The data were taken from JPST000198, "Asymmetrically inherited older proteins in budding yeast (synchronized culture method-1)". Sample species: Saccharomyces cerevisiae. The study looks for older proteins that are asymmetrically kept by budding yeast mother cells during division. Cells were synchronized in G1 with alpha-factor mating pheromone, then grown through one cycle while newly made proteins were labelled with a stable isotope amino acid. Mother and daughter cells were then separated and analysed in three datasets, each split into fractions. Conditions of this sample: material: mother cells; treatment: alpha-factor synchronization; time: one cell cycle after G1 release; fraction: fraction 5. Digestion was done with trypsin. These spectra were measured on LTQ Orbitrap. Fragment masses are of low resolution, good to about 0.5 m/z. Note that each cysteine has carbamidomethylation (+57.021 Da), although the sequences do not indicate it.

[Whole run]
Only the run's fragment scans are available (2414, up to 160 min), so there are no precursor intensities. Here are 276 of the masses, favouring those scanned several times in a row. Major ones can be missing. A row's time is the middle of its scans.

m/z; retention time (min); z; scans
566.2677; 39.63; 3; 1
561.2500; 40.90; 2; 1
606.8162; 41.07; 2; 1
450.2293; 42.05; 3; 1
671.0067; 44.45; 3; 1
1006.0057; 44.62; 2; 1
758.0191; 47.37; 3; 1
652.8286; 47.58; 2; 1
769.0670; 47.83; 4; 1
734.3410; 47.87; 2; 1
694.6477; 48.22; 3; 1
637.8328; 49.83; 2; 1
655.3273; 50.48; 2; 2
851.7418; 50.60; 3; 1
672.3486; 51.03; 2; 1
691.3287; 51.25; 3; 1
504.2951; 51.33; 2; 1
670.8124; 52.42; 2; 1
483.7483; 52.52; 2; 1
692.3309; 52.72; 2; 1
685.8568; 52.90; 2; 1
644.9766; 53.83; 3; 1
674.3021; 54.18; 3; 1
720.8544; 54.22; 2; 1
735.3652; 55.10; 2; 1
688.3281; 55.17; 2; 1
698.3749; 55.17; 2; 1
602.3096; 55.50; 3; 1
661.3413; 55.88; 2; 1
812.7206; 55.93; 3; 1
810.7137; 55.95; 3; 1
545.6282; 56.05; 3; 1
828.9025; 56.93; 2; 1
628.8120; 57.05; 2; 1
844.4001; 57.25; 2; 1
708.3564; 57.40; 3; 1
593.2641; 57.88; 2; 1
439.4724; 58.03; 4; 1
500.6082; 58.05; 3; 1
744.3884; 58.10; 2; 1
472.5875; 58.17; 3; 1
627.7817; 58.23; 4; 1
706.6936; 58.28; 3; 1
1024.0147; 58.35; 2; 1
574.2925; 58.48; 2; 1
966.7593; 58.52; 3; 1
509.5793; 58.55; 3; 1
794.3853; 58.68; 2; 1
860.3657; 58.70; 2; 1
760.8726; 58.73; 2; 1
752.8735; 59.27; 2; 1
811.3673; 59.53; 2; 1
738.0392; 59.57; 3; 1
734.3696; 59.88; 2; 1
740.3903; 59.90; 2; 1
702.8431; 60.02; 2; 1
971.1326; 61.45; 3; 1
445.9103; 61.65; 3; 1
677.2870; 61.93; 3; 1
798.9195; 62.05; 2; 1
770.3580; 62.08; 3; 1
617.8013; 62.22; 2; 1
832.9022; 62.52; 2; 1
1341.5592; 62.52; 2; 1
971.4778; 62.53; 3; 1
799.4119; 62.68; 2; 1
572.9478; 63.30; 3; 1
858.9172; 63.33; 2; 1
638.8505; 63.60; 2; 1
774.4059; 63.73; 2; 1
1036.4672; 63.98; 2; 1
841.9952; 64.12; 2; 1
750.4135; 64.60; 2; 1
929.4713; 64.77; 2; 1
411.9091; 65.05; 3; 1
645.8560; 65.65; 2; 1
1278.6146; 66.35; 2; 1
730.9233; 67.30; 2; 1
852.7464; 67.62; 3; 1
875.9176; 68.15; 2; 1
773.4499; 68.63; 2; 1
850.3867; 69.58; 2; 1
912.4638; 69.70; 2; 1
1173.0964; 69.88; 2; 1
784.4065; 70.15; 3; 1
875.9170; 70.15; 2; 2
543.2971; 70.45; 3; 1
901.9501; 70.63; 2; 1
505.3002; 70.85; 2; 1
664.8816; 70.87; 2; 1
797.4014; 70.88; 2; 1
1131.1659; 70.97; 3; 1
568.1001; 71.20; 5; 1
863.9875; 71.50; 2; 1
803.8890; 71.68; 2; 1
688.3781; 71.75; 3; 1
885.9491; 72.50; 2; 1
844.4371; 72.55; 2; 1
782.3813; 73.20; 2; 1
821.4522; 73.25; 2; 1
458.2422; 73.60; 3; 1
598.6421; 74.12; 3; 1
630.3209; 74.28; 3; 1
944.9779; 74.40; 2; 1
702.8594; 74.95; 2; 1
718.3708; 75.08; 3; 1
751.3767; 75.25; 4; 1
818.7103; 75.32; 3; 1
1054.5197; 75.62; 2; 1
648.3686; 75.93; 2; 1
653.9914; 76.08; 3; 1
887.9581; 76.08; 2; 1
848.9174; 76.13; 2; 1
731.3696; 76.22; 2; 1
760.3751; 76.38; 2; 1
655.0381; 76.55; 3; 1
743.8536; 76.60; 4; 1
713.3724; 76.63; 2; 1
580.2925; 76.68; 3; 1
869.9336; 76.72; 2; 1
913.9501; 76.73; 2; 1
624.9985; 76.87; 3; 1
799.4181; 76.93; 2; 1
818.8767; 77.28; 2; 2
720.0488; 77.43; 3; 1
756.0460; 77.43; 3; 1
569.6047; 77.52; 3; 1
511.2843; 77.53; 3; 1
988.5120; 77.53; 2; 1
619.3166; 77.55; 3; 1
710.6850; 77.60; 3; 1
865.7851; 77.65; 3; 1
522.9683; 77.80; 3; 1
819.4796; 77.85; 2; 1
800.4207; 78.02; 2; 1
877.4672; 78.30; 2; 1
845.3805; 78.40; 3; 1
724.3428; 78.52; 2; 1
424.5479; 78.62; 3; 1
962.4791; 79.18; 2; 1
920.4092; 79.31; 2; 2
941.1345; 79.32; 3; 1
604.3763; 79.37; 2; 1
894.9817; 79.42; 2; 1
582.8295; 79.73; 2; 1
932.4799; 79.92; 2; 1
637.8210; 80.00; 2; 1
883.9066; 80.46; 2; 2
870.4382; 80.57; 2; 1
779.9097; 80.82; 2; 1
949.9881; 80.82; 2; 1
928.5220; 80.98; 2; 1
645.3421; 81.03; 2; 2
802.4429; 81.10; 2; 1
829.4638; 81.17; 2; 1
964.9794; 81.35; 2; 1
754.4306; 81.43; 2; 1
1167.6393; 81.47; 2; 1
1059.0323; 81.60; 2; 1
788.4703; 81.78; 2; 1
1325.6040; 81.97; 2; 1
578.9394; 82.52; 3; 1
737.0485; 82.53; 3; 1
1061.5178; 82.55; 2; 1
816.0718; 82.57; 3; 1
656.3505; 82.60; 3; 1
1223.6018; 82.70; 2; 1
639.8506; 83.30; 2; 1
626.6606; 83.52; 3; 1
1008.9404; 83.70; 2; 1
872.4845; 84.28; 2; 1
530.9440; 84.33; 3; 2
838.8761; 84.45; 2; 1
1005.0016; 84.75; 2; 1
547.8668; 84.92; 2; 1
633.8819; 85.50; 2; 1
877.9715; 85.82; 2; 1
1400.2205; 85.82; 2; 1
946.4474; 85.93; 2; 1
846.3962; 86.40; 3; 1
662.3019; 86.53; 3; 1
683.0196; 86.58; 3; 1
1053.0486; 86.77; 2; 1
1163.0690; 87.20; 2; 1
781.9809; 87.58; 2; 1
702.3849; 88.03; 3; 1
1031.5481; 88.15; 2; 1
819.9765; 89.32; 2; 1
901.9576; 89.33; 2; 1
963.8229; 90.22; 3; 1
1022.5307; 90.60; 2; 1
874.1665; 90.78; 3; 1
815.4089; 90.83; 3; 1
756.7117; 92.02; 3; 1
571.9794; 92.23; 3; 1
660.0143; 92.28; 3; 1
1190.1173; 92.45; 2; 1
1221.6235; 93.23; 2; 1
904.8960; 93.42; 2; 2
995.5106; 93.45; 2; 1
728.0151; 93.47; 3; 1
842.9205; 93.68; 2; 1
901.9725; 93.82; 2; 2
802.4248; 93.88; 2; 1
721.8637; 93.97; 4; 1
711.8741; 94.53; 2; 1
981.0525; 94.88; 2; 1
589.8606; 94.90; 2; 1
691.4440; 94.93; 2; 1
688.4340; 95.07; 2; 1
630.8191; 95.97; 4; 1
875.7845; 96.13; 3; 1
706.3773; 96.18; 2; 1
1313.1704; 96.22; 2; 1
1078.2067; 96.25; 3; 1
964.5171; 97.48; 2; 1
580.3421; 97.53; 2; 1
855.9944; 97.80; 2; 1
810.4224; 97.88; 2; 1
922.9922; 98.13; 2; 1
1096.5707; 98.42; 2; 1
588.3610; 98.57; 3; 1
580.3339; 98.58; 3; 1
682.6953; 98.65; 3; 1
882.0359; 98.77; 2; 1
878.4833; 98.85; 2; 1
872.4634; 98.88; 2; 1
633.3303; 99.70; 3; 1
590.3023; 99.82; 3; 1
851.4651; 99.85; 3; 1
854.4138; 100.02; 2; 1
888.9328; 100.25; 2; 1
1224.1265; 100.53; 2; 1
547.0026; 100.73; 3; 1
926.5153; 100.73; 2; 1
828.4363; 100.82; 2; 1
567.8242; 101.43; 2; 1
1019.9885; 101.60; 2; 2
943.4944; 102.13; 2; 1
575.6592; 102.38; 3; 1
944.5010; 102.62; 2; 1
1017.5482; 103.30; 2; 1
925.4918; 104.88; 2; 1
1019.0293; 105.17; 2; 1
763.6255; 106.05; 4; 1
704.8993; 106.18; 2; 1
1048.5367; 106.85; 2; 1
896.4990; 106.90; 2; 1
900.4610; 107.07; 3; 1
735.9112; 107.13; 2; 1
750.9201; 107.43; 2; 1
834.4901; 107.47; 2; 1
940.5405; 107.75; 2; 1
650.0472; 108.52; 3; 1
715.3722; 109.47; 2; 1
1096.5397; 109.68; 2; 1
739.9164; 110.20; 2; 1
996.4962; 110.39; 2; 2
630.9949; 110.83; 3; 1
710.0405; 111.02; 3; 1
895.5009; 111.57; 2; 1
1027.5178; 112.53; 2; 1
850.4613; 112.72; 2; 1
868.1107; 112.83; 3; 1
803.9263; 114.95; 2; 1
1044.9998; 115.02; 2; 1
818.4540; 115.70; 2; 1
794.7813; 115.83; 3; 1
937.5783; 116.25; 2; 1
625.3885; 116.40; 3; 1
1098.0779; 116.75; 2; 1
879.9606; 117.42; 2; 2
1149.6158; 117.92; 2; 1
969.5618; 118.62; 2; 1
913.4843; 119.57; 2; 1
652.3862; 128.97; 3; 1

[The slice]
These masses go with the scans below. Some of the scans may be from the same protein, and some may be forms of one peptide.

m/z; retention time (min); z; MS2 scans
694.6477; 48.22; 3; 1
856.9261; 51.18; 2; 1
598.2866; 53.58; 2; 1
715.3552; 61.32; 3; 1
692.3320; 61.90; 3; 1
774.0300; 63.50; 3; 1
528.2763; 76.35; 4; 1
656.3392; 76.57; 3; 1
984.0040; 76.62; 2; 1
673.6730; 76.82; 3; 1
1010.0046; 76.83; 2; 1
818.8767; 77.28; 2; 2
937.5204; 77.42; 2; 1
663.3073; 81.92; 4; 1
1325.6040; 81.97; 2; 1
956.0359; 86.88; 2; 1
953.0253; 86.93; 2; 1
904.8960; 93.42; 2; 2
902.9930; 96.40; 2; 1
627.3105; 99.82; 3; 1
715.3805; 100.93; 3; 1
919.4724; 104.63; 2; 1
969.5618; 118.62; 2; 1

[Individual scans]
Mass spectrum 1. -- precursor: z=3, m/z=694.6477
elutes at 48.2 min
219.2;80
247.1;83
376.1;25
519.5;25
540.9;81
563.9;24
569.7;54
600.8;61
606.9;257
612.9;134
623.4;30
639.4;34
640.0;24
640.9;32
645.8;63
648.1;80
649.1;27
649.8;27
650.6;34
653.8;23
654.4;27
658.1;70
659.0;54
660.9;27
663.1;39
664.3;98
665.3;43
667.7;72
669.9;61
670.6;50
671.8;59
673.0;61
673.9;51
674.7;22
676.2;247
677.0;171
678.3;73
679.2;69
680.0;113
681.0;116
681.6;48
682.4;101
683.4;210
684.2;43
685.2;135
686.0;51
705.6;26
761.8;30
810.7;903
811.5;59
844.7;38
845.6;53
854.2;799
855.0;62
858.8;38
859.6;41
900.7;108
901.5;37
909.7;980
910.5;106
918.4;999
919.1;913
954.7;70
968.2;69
Matched peaks:
685.2  y6
761.8  y13(2+)
810.7  y14(2+) +P
540.9  y14(3+)
854.2  y15(2+) +S
918.4  y16(2+) +E
612.9  y16(3+)
247.1  b2 +FV
376.1  b3 +E
219.2  a2
Best hit: FVESPIDQEQSHHNGSDR (0.99)
Protein: Diphthine methyltransferase (RRT2, P38332)

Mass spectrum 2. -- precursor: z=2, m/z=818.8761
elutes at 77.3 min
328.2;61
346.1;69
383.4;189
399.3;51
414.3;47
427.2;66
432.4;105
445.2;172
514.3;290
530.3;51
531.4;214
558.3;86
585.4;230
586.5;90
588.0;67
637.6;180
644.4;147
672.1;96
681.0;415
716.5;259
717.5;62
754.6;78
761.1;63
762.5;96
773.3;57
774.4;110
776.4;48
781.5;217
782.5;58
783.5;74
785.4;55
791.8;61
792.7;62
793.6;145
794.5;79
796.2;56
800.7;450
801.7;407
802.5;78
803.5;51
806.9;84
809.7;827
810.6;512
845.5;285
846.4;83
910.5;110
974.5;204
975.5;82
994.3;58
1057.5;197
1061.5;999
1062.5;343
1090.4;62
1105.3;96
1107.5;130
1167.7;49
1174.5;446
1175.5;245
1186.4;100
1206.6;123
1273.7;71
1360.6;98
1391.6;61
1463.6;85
Matched peaks:
383.4  y3 +HAR
514.3  y4 +M
585.4  y5 +A
716.5  y6 +M
845.5  y7 +E
974.5  y8 +E
1061.5  y9 +S
531.4  y9(2+)
1174.5  y10 +I
588.0  y10(2+)
1273.7  y11 +V
637.6  y11(2+)
1360.6  y12 +S
681.0  y12(2+)
754.6  y13(2+) +F
1391.6  b12
414.3  y7-18(2+)
672.1  y12-18(2+)
346.1  b3-18
445.2  b4-18
558.3  b5-18
774.4  b7-18
809.7  precursor-18(2+)
586.5  y5 M+1
717.5  y6 M+1
846.4  y7 M+1
975.5  y8 M+1
1062.5  y9 M+1
1175.5  y10 M+1
Best hit: EFSVISEEMAMHAR (0.99)
Protein: GTPase-activating protein GYP2 (MDR1, P53258)

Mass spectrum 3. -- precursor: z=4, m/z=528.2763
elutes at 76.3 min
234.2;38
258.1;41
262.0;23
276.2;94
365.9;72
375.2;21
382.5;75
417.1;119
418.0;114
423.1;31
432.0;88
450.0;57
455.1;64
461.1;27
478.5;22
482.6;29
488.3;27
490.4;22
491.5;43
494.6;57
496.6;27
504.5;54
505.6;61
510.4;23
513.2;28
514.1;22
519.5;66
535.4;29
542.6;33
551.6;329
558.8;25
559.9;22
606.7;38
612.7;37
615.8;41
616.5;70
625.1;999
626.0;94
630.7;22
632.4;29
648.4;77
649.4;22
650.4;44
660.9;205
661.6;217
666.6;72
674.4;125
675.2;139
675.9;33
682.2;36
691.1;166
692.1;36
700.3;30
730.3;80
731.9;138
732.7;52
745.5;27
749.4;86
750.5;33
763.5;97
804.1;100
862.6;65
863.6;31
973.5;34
Matched peaks:
276.2  y2 +EK
730.3  y6
551.6  y9(2+) +NKE
625.1  y10(2+) +F
417.1  y10(3+)
674.4  y11(2+) +V
731.9  y12(2+) +D
535.4  b5
648.4  b6 +L
763.5  b7 +D
862.6  b8 +V
432.0  b8(2+)
691.1  b12(2+)
804.1  b14(2+) +PE
745.5  b7-18
649.4  b6 M+1
863.6  b8 M+1
Best hit: INHLGLDVFNKEPEIDEK (0.99)
Protein: Putative 2-hydroxyacid dehydrogenase YGL185C (YGL185C, P53100)

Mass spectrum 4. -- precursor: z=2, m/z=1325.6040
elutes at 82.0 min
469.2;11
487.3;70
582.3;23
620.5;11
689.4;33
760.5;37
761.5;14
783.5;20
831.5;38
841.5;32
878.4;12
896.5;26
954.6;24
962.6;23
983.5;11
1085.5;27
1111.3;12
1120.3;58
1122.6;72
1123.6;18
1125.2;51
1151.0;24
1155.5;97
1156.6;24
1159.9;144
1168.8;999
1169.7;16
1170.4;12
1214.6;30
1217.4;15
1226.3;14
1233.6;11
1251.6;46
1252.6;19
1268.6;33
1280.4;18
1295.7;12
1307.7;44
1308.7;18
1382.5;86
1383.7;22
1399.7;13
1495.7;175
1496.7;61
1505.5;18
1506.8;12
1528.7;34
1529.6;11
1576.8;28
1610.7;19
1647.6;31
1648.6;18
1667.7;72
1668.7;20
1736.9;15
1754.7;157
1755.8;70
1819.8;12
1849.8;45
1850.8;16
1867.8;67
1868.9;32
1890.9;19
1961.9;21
Matched peaks:
487.3  y4
689.4  y6 +SD
760.5  y7 +A
831.5  y8 +A
962.6  y9 +M
1122.6  y10 +C
1382.5  y12 +ME
1495.7  y13 +I
1667.7  y15 +GD
1754.7  y16 +S
1867.8  y17 +I
1168.8  y21(2+)
896.5  b8
1155.5  b11 +SGD
1268.6  b12 +I
1528.7  b14 +ME
1961.9  b18
1849.8  y17-18
878.4  b8-18
1159.9  y21-18(2+) or y21-17(2+)
761.5  y7 M+1
1123.6  y10 M+1
1156.6  b11 M+1
1383.7  y12 M+1
1496.7  y13 M+1
1529.6  b14 M+1
1668.7  y15 M+1
1755.8  y16 M+1
1868.9  y17 M+1
Best hit: AKDPHAYISGDIMECMAASDNVVR (0.99)
Protein: Mannose-6-phosphate isomerase (PMI40, P29952)

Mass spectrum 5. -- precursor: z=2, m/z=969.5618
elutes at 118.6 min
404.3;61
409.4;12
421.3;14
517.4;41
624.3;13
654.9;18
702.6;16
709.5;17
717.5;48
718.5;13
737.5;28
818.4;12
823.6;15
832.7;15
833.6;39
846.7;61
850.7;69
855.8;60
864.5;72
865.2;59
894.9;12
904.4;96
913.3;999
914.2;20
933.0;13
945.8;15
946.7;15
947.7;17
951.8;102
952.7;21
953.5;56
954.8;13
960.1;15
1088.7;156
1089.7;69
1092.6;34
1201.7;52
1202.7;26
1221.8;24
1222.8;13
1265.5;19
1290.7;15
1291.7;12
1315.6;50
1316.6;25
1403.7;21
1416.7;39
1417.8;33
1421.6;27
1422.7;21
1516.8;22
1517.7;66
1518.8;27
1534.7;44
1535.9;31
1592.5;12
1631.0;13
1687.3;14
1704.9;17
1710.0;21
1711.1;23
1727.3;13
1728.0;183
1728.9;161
Matched peaks:
404.3  y4
517.4  y5 +I
717.5  y7 +SI
846.7  y8 +E
1088.7  y10 +IE
1201.7  y11 +I
1315.6  y12 +N
1416.7  y13 +T
1728.0  y16 +PLT
864.5  y16(2+)
913.3  y17(2+) +P
737.5  b7
850.7  b8 +I
1092.6  b10 +IE
1221.8  b11 +E
1421.6  b13 +SI
1534.7  b14 +I
1710.0  y16-18
833.6  b8-17
1403.7  b13-18
1516.8  b14-18
904.4  y17-18(2+) or y17-17(2+)
718.5  y7 M+1
1089.7  y10 M+1
1202.7  y11 M+1
1222.8  b11 M+1
1316.6  y12 M+1
1417.8  y13 M+1
1422.7  b13 M+1
1535.9  b14 M+1
1728.9  y16 M+1
Best hit: IPPLTTNIIEESIIGLSK (0.99)
Protein: Late endosome and vacuole interface protein 11 (ENV11, P53246)

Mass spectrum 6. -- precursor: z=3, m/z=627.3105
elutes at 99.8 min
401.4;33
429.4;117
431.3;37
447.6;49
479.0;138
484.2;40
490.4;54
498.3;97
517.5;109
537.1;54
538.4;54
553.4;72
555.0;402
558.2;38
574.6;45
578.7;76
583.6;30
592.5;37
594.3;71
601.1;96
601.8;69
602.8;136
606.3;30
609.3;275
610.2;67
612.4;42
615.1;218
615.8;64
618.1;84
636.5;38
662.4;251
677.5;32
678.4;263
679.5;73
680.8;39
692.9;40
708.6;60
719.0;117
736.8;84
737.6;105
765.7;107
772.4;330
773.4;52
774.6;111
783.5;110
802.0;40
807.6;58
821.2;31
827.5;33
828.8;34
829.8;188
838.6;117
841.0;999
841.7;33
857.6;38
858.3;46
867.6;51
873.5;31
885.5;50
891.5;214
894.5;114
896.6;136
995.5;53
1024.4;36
Matched peaks:
490.4  y4
678.4  y6 +GM
894.5  y8 +SE
995.5  y9 +T
498.3  y9(2+)
555.0  y10(2+) +L
636.5  y11(2+) +Y
692.9  y12(2+) +L
774.6  y13(2+) +Y
838.6  y14(2+) +Q
609.3  b5
772.4  b6 +Y
885.5  b7 +L
610.2  b5 M+1
679.5  y6 M+1
773.4  b6 M+1
Best hit: GFQYLYLTSEGMETLK (0.99)
Protein: Acetyl-CoA carboxylase (ACC1, Q00955)

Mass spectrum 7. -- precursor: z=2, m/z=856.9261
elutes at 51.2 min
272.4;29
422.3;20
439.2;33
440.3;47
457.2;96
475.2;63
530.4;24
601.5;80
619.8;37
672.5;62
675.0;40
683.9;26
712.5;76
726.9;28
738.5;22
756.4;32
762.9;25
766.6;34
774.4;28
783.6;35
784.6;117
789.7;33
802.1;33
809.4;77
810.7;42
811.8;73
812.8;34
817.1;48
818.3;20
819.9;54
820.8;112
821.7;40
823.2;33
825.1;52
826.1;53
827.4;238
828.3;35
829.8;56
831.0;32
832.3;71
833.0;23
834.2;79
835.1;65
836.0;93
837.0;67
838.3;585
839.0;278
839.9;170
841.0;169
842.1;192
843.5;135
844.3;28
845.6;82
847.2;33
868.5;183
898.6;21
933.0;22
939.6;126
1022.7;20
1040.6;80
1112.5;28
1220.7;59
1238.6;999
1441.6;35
Matched peaks:
272.4  y2 +PR
530.4  y4 +EE
601.5  y5 +A
672.5  y6 +A
868.5  y8 +PV
939.6  y9 +A
1040.6  y10 +T
1238.6  y12 +PT
683.9  y13(2+) +Q
475.2  b5
774.4  b8 +PTT
845.6  b9 +A
1112.5  b12 +PVA
1441.6  b15 +AEE
1220.7  y12-18
457.2  b5-18
756.4  b8-18
827.4  b9-18
Best hit: TSGTQPTTAPVAAEEPR (0.99)
Protein: Glucose transport transcription regulator RGT1 (RGT1, P32862)

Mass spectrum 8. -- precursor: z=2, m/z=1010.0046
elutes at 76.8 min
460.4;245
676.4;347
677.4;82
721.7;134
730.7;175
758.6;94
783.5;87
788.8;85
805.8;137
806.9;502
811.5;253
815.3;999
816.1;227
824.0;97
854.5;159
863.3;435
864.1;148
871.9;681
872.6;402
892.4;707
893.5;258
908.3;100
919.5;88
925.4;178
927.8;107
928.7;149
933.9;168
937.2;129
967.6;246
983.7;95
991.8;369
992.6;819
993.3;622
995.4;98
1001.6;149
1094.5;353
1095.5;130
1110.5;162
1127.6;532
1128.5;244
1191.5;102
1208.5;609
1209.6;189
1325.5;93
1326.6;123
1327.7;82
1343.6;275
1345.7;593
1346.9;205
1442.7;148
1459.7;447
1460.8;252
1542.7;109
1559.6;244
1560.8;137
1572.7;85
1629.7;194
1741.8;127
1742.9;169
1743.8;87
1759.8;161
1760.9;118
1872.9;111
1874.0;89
Matched peaks:
460.4  y4
676.4  y6 +SE
892.4  y8 +SE
1094.5  y10 +SD
1208.5  y11 +N
1345.7  y12 +H
1459.7  y13 +N
1572.7  y14 +L
815.3  y15(2+) +G
1742.9  y16 +L
871.9  y16(2+)
928.7  y17(2+) +L
811.5  b7
925.4  b8 +N
1127.6  b10 +SD
1343.6  b12 +SE
1559.6  b14 +SE
824.0  b15(2+) +S
1759.8  b16 +I
1872.9  b17 +L
937.2  b17(2+)
1191.5  y11-17
1442.7  y13-17
919.5  y17-18(2+)
995.4  b9-17
1110.5  b10-17
1325.5  b12-18
1326.6  b12-17
1542.7  b14-17
1741.8  b16-18
783.5  a7
1629.7  y15 or b15-17
677.4  y6 M+1
893.5  y8 M+1
1095.5  y10 M+1
1128.5  b10 M+1
1209.6  y11 M+1
1346.9  y12 M+1
1460.8  y13 M+1
1743.8  y16 M+1
1760.9  b16 M+1
1874.0  b17 M+1
Best hit: YLLGLNHNSDSESESILK (0.99)
Protein: U3 small nucleolar RNA-associated protein 20 (UTP20, P35194)

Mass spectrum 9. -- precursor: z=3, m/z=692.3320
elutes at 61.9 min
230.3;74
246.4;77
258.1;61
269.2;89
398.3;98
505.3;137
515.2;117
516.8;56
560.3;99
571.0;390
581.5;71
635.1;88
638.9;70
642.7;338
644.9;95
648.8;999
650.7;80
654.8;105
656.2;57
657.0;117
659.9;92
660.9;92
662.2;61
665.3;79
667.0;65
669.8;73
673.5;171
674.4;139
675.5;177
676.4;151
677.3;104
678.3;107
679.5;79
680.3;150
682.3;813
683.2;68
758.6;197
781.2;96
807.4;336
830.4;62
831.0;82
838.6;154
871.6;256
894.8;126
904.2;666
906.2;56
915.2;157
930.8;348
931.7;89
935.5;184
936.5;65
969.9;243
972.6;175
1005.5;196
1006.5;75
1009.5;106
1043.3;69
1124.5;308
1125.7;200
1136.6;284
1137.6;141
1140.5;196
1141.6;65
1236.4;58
Matched peaks:
560.3  y5
1140.5  y10
571.0  y10(2+)
635.1  y11(2+) +K
781.2  y13(2+) +YE
830.4  y14(2+) +V
904.2  y15(2+) +F
969.9  y16(2+) +M
269.2  b2 +HM
515.2  b4 +FV
258.1  b4(2+)
678.3  b5 +Y
935.5  b7 +EK
516.8  b8(2+) +P
758.6  b12(2+)
871.6  b14(2+) +PE
581.5  b14(3+)
915.2  b15(2+) +S
972.6  b16(2+) +D
648.8  b16(3+)
398.3  b3-18
906.2  b15-18(2+)
936.5  b7 M+1
1141.6  y10 M+1
Best hit: HMFVYEKPPKEEPESDI (0.99)
Protein: Mitochondrial import inner membrane translocase subunit TIM54 (TIM54, P47045)

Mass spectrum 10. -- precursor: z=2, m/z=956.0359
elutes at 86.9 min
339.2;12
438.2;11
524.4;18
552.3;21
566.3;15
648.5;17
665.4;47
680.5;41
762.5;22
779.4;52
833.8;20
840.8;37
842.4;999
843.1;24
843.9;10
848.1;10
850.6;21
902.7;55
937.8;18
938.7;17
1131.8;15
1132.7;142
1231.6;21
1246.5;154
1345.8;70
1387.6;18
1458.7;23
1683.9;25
Matched peaks:
524.4  y4
680.5  y6 +GV
850.6  y8 +AV
1246.5  y12
1345.8  y13 +V
1458.7  y14 +I
1683.9  y16 +PQ
842.4  y16(2+)
566.3  b5
665.4  b6 +V
1231.6  b12
1132.7  y11 or b11
Best hit: NIPQIVNPNAAVGVEELK[+6.0201] (0.99)
Protein: Serine/threonine-protein kinase HAL5 (HAL5, P38970)

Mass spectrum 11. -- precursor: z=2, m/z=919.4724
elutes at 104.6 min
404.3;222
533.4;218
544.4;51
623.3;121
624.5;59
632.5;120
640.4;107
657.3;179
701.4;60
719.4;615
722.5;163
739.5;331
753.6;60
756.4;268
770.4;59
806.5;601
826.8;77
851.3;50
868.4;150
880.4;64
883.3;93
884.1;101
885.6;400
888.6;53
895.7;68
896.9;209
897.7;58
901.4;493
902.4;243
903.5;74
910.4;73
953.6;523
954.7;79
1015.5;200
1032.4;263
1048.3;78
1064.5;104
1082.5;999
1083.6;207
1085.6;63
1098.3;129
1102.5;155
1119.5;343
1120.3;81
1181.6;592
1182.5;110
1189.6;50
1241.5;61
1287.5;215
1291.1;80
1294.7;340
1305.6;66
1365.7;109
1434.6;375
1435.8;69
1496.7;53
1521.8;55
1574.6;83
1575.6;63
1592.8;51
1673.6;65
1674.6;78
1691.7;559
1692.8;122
Matched peaks:
404.3  y4
533.4  y5 +E
632.5  y6 +V
719.4  y7 +S
806.5  y8 +S
953.6  y9 +F
1082.5  y10 +E
1181.6  y11 +V
1294.7  y12 +L
1365.7  y13 +A
1496.7  y14 +M
544.4  b5
657.3  b6 +L
756.4  b7 +V
885.6  b8 +E
1032.4  b9 +F
1119.5  b10 +S
1305.6  b12 +SV
1434.6  b13 +E
1521.8  b14 +S
1691.7  b16 +AV
701.4  y7-18
1064.5  y10-18
640.4  b6-17
739.5  b7-17
868.4  b8-17
1015.5  b9-17
1102.5  b10-17
1189.6  b11-17
1287.5  b12-18
1574.6  b15-18
1674.6  b16-17
910.4  precursor-18(2+)
954.7  y9 M+1
1083.6  y10 M+1
1120.3  b10 M+1
1182.5  y11 M+1
1435.8  b13 M+1
1575.6  b15-18 M+1
1692.8  b16 M+1
Best hit: NLNMALVEFSSVESAVK (0.99)
Protein: Protein JSN1 (JSN1, P47135)

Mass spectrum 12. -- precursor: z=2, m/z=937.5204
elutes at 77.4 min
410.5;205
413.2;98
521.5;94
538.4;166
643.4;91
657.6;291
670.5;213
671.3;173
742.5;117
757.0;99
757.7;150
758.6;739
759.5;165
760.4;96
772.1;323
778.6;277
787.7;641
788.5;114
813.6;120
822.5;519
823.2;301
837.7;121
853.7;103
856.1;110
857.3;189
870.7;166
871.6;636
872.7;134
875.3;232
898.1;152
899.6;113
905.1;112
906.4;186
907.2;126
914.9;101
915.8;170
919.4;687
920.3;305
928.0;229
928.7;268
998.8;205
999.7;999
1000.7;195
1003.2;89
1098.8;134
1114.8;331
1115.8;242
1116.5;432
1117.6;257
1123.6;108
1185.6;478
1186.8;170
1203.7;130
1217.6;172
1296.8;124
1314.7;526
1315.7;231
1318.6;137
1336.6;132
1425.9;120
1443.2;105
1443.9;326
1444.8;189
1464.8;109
Matched peaks:
410.5  y4
538.4  y5 +Q
999.7  y9
1114.8  y10 +D
1185.6  y11 +A
1314.7  y12 +E
1443.9  y13 +E
772.1  y14(2+) +V
822.5  y15(2+) +T
875.3  b8
1336.6  b12
1464.8  b13 +Q
1296.8  y12-18
413.2  b4-18
742.5  b7-18
857.3  b8-18
928.7  precursor-18(2+)
1000.7  y9 M+1
1115.8  y10 M+1
1186.8  y11 M+1
1315.7  y12 M+1
1444.8  y13 M+1
Best hit: MVTVEEADK[+6.0201]ITLQSGLK[+6.0201] (0.99)
Protein: GPI transamidase component GPI16 (GPI16, P38875)

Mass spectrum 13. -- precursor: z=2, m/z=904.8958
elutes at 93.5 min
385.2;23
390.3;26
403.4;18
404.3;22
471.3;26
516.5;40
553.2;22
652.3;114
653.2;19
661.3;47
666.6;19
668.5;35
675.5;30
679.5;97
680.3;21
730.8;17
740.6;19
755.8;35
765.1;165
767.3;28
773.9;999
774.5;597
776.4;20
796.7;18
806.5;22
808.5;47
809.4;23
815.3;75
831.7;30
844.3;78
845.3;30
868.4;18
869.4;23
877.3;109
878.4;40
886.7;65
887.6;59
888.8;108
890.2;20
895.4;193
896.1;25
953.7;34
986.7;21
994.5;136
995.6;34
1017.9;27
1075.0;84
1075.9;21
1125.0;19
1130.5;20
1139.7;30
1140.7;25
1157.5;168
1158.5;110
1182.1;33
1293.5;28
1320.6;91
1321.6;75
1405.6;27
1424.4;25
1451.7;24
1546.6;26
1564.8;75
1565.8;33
Matched peaks:
385.2  y3 +THK
679.5  y5 +YM
808.5  y6 +E
895.4  y7 +S
994.5  y8 +V
1157.5  y9 +Y
1320.6  y10 +Y
1546.6  y12 +PE
773.9  y12(2+)
652.3  b5
815.3  b6 +Y
1130.5  b9 +VSE
1293.5  b10 +Y
1424.4  b11 +M
877.3  y7-18
1139.7  y9-18
765.1  y12-18(2+)
471.3  b4-18
653.2  b5 M+1
809.4  y6 M+1
995.6  y8 M+1
1158.5  y9 M+1
1321.6  y10 M+1
Best hit: FDPEYYVSEYMTHK (0.99)
Protein: Protein SHQ1 (SHQ1, P40486)

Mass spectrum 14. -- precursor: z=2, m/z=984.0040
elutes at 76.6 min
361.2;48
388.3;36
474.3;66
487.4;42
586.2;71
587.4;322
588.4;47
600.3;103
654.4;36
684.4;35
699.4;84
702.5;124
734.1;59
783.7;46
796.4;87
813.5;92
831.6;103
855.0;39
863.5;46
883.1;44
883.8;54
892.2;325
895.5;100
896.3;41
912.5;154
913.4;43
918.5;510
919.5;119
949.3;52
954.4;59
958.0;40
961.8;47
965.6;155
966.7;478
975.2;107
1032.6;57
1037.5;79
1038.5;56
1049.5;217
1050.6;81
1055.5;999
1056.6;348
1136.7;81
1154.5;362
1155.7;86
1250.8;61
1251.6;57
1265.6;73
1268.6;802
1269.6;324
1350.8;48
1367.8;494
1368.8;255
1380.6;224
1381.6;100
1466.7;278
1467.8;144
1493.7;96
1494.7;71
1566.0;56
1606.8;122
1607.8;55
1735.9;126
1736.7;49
Matched peaks:
361.2  y3 +EGR
474.3  y4 +I
587.4  y5 +I
702.5  y6 +D
831.6  y7 +E
918.5  y8 +S
1055.5  y9 +H
1154.5  y10 +V
1268.6  y11 +N
1367.8  y12 +V
1466.7  y13 +V
734.1  y13(2+)
863.5  y15(2+) +CV
892.2  y16(2+) +G
600.3  b6
699.4  b7 +V
813.5  b8 +N
912.5  b9 +V
1049.5  b10 +H
1136.7  b11 +S
1265.6  b12 +E
1380.6  b13 +D
1493.7  b14 +I
1606.8  b15 +I
1735.9  b16 +E
1037.5  y9-18
1350.8  y12-17
883.1  y16-18(2+)
796.4  b8-17
895.5  b9-17
1032.6  b10-17
975.2  precursor-18(2+)
588.4  y5 M+1
896.3  b9-17 M+1
913.4  b9 M+1
919.5  y8 M+1
1050.6  b10 M+1
1056.6  y9 M+1
1155.7  y10 M+1
1269.6  y11 M+1
1368.8  y12 M+1
1381.6  b13 M+1
1467.8  y13 M+1
1494.7  b14 M+1
1607.8  b15 M+1
1736.7  b16 M+1
Best hit: AIGCVVVNVHSEDIIEGR (0.99)
Protein: Fimbrin (SAC6, P32599)

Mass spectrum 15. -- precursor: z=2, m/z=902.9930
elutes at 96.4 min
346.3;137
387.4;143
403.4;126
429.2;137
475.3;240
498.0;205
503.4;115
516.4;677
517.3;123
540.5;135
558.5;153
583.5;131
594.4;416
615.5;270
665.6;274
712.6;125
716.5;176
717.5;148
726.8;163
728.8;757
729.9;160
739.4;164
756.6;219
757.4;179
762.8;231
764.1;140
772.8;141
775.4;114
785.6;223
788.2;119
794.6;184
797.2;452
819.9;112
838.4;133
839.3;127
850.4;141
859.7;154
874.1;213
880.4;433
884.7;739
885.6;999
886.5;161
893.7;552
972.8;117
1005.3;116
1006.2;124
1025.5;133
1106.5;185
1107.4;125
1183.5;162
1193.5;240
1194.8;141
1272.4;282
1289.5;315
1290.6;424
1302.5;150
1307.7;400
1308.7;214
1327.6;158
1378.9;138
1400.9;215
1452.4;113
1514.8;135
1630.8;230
Matched peaks:
387.4  y3 +IVR
516.4  y4 +E
615.5  y5 +V
1005.3  y8 +NEF
503.4  y8(2+)
1106.5  y9 +T
1193.5  y10 +S
1307.7  y11 +N
1378.9  y12 +A
797.2  y14(2+) +TL
1289.5  b12
1630.8  b15 +EIV
1290.6  y11-17
594.4  b6-18
1025.5  b10-18
1514.8  b14-17
893.7  precursor-18(2+)
517.3  y4 M+1
1107.4  y9 M+1
1308.7  y11 M+1
Best hit: IVTLANSTNEFVEIVR (0.99)
Protein: Polyamine oxidase FMS1 (FMS1, P50264)

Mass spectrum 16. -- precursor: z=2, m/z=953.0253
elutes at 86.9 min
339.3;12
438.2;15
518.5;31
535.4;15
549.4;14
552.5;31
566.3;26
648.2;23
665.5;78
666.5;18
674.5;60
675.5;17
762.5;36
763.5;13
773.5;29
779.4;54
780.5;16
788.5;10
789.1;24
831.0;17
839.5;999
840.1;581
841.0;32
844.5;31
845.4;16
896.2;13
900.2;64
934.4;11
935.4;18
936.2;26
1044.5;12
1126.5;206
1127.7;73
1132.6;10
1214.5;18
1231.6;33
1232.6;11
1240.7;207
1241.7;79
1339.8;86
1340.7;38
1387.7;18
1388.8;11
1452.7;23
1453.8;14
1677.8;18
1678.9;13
Compared with scan 10, the neutral mass is about 6.02 Da lighter. Recurring here: that scan's b5, b6 and b12. Moved by the same mass: that scan's y4 to 518.5, y6 to 674.5, y8 to 844.5, y12 to 1240.7, y13 to 1339.8.
Matched peaks:
518.5  y4
674.5  y6 +GV
773.5  y7 +V
844.5  y8 +A
1126.5  y11 +PNA
1240.7  y12 +N
1339.8  y13 +V
1452.7  y14 +I
839.5  y16(2+) +PQ
566.3  b5
665.5  b6 +V
779.4  b7 +N
1132.6  b11
1231.6  b12 +V
1387.7  b14 +GV
648.2  b6-17
762.5  b7-17
666.5  b6 M+1
675.5  y6 M+1
763.5  b7-17 M+1
780.5  b7 M+1
845.4  y8 M+1
1127.7  y11 M+1
1232.6  b12 M+1
1241.7  y12 M+1
1340.7  y13 M+1
1388.8  b14 M+1
1453.8  y14 M+1
Best hit: NIPQIVNPNAAVGVEELK (0.99)
Protein: Serine/threonine-protein kinase HAL5 (HAL5, P38970)

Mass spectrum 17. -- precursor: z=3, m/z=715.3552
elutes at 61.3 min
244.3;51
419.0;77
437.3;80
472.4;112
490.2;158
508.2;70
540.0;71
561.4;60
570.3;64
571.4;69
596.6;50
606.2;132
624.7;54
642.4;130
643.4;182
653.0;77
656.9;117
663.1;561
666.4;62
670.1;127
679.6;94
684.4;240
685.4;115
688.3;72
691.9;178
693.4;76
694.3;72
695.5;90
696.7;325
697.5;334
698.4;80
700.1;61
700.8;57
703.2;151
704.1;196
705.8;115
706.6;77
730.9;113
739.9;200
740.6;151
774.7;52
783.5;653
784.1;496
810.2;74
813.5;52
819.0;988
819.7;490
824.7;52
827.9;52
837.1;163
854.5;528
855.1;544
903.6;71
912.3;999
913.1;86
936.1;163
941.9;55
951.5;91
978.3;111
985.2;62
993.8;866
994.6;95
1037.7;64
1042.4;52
Matched peaks:
244.3  y2 +PK
472.4  y4 +EV
684.4  y6 +PD
813.5  y7 +E
540.0  y9(2+) +HK
596.6  y10(2+) +L
653.0  y11(2+) +L
696.7  y12(2+) +S
739.9  y13(2+) +S
783.5  y14(2+) +S
819.0  y15(2+) +A
854.5  y16(2+) +A
912.3  y17(2+) +D
993.8  y18(2+) +Y
663.1  y18(3+)
691.9  y19(3+) +S
437.3  b4
508.2  b5 +A
837.1  b16(2+)
490.2  b5-18
730.9  b14(2+) or y13-18(2+)
685.4  y6 M+1
Best hit: ASYDAASSSLLHKEPDEVPK (0.99)
Protein: Biotin--protein ligase (BPL1, P48445)

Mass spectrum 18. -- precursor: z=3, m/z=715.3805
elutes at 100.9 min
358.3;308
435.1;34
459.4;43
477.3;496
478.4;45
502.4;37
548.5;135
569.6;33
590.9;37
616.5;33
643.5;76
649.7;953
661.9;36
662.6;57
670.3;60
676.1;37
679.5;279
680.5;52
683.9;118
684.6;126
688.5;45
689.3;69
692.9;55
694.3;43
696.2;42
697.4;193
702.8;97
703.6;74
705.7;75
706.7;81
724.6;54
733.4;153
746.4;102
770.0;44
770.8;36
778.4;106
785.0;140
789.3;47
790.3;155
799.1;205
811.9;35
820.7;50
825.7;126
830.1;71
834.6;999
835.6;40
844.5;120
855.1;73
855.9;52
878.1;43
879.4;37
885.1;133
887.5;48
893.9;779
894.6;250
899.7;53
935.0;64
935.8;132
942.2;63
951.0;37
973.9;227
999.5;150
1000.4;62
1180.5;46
Matched peaks:
477.3  y4
548.5  y5 +A
679.5  y6 +M
778.4  y7 +V
1180.5  b10
590.9  b10(2+)
683.9  b11(2+) +W
733.4  b12(2+) +V
799.1  b13(2+) +M
834.6  b14(2+) +A
825.7  b14-18(2+)
478.4  y4 M+1
680.5  y6 M+1
Best hit: K[+6.0201]LEEQNAVDFWVMALPNK[+6.0201] (0.55)
Protein: Protein ARG5,6, mitochondrial (ARG5,6, Q01217), if the peptide is right

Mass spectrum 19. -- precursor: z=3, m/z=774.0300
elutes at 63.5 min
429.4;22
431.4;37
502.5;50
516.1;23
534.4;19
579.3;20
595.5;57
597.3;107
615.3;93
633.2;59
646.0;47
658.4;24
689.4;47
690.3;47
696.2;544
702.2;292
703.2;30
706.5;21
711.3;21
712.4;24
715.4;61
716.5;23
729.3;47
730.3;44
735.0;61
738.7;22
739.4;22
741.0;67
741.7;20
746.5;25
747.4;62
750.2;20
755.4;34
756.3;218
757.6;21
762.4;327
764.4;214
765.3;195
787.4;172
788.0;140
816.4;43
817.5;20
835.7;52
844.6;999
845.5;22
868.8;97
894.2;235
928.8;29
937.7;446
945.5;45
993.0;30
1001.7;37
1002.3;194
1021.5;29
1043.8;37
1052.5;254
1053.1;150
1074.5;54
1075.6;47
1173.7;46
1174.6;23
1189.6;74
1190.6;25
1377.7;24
Matched peaks:
706.5  y6
1021.5  y9 +SVE
1189.6  y11 +PA
595.5  y11(2+)
646.0  y12(2+) +T
1377.7  y13 +S
787.4  y15(2+) +PV
844.6  y16(2+) +N
894.2  y17(2+) +V
937.7  y18(2+) +S
1002.3  y19(2+) +E
1052.5  y20(2+) +T
702.2  y20(3+)
534.4  b5
633.2  b6 +V
747.4  b7 +N
696.2  y20-18(3+)
729.3  b7-18
615.3  b6-18 or b12(2+)
1190.6  y11 M+1
Best hit: SETESVNPVSTPASVEYHAGMK (0.99)
Protein: Exocyst complex component SEC3 (SEC3, P33332)

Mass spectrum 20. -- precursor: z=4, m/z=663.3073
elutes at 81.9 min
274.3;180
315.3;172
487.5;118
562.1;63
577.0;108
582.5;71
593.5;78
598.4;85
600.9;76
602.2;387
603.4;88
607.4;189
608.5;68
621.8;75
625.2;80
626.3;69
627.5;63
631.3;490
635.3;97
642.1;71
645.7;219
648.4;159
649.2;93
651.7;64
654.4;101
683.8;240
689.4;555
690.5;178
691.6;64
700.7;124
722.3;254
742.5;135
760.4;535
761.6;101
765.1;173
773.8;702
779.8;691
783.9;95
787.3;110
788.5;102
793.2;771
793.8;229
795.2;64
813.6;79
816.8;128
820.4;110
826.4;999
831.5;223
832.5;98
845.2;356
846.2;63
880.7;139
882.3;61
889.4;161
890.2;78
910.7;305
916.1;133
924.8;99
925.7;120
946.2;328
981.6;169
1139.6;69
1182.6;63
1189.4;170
Same neutral mass as scan 4, in a different charge state and at about the same time. Shared peaks include that scan's y4, y6, y7 and y8.
Matched peaks:
274.3  y2 +VR
487.5  y4 +NV
602.2  y5 +D
689.4  y6 +S
760.4  y7 +A
831.5  y8 +A
562.1  y10(2+) +CM
779.8  y21(3+)
315.3  b3 +AKD
635.3  b12(2+)
700.7  b13(2+) +M
765.1  b14(2+) +E
845.2  b15(2+) +C
910.7  b16(2+) +M
946.2  b17(2+) +A
631.3  b17(3+)
981.6  b18(2+) +A
722.3  b20(3+) +SD
1139.6  b21(2+) +N
1189.4  b22(2+) +V
793.2  b22(3+)
826.4  b23(3+) +V
742.5  y7-18
813.6  y8-18
925.7  y17-18(2+)
603.4  y5 M+1
690.5  y6 M+1
761.6  y7 M+1
832.5  y8 M+1
Best hit: AKDPHAYISGDIMECMAASDNVVR (0.99)
Protein: Mannose-6-phosphate isomerase (PMI40, P29952)

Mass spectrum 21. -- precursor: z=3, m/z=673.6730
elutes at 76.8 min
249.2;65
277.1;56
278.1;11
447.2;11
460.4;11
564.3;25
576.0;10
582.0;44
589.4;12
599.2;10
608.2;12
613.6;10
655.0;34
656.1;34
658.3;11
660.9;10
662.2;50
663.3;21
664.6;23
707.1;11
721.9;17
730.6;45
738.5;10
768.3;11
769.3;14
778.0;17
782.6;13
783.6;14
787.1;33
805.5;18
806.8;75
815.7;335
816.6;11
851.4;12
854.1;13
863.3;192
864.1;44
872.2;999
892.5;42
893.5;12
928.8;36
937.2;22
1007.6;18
The same neutral mass as scan 8, in a different charge state and at about the same time. Shared peaks include scan 8's b17(2+), y8, y15(2+) and y16(2+).
Matched peaks:
892.5  y8
730.6  y13(2+)
787.1  y14(2+) +L
815.7  y15(2+) +G
872.2  y16(2+) +L
277.1  b2 +YL
564.3  b10(2+)
937.2  b17(2+)
863.3  y16-18(2+)
249.2  a2
893.5  y8 M+1
Best hit: YLLGLNHNSDSESESILK (0.99)
Protein: U3 small nucleolar RNA-associated protein 20 (UTP20, P35194)

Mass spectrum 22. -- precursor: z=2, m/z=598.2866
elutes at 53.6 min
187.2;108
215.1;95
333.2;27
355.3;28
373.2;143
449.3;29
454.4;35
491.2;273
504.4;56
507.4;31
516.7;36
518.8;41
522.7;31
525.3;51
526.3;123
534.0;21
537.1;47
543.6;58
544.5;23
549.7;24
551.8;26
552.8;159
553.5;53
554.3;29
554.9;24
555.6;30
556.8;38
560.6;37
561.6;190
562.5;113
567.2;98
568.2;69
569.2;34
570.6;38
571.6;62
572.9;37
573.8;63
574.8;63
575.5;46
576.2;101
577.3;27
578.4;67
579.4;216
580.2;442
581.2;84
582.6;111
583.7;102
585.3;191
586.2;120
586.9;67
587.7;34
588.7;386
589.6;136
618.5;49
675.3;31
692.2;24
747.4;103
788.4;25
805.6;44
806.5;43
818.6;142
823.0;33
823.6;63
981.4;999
Matched peaks:
373.2  y3 +PEK
504.4  y4 +M
747.4  y6 +EN
818.6  y7 +A
981.4  y8 +Y
491.2  y8(2+)
215.1  b2 +TI
449.3  b4 +YA
578.4  b5 +E
823.6  b7 +NM
355.3  y3-18
675.3  b6-17
187.2  a2
Best hit: TIYAENMPEK (0.99)
Protein: ERAD-associated E3 ubiquitin-protein ligase DOA10 (SSM4, P40318)

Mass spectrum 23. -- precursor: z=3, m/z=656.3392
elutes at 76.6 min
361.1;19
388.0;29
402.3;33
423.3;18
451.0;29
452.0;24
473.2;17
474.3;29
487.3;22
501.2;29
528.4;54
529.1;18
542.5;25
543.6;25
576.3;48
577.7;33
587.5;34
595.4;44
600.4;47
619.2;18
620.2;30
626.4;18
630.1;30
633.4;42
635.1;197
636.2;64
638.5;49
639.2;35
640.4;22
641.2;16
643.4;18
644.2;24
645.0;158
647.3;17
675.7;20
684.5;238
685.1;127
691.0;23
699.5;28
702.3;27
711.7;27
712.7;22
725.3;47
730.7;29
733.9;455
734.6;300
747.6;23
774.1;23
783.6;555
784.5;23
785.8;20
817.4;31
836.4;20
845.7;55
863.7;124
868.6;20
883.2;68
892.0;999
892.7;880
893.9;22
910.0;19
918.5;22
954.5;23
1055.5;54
The same neutral mass as scan 14, at another charge and at about the same time. Recurring here: scan 14's y4, y5, y6, y8, y9, y13(2+), y15(2+) and y16(2+).
Matched peaks:
474.3  y4
587.5  y5 +I
702.3  y6 +D
918.5  y8 +SE
1055.5  y9 +H
528.4  y9(2+)
635.1  y11(2+) +NV
733.9  y13(2+) +VV
783.6  y14(2+) +V
863.7  y15(2+) +C
892.0  y16(2+) +G
402.3  b4
501.2  b5 +V
600.4  b6 +V
699.5  b7 +V
691.0  b13(2+)
747.6  b14(2+) +I
684.5  y12(2+) or y6-18
Best hit: AIGCVVVNVHSEDIIEGR (0.99)
Protein: Fimbrin (SAC6, P32599)

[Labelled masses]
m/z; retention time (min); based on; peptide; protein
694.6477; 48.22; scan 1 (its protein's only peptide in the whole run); FVESPIDQEQSHHNGSDR; RRT2 (rests on one peptide)
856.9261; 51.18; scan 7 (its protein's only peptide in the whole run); TSGTQPTTAPVAAEEPR; RGT1 (rests on one peptide)
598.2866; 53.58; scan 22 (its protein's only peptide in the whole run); TIYAENMPEK; SSM4 (rests on one peptide)
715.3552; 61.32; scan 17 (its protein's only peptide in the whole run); ASYDAASSSLLHKEPDEVPK; BPL1 (rests on one peptide)
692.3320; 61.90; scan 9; HMFVYEKPPKEEPESDI; TIM54
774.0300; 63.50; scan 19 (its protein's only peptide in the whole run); SETESVNPVSTPASVEYHAGMK; SEC3 (rests on one peptide)
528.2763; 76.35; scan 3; INHLGLDVFNKEPEIDEK; YGL185C
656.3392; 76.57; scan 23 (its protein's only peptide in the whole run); AIGCVVVNVHSEDIIEGR; SAC6 (rests on one peptide)
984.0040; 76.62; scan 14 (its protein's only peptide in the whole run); AIGCVVVNVHSEDIIEGR; SAC6 (rests on one peptide)
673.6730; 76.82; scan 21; YLLGLNHNSDSESESILK; UTP20
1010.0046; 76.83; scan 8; YLLGLNHNSDSESESILK; UTP20
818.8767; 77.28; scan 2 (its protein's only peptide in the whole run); EFSVISEEMAMHAR; MDR1 (rests on one peptide)
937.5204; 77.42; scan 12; MVTVEEADK[+6.0201]ITLQSGLK[+6.0201]; GPI16
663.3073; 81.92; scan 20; AKDPHAYISGDIMECMAASDNVVR; PMI40
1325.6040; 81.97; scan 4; AKDPHAYISGDIMECMAASDNVVR; PMI40
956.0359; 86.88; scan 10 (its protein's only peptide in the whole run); NIPQIVNPNAAVGVEELK[+6.0201]; HAL5 (rests on one peptide)
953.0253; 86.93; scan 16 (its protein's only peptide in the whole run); NIPQIVNPNAAVGVEELK; HAL5 (rests on one peptide)
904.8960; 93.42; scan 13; FDPEYYVSEYMTHK; SHQ1
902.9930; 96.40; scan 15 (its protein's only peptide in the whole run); IVTLANSTNEFVEIVR; FMS1 (rests on one peptide)
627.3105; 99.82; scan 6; GFQYLYLTSEGMETLK; ACC1
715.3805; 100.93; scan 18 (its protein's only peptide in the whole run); K[+6.0201]LEEQNAVDFWVMALPNK[+6.0201] (uncertain); ARG5,6, if the peptide is right (rests on one peptide)
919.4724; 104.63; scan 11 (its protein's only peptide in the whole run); NLNMALVEFSSVESAVK; JSN1 (rests on one peptide)
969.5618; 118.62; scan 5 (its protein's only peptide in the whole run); IPPLTTNIIEESIIGLSK; ENV11 (rests on one peptide)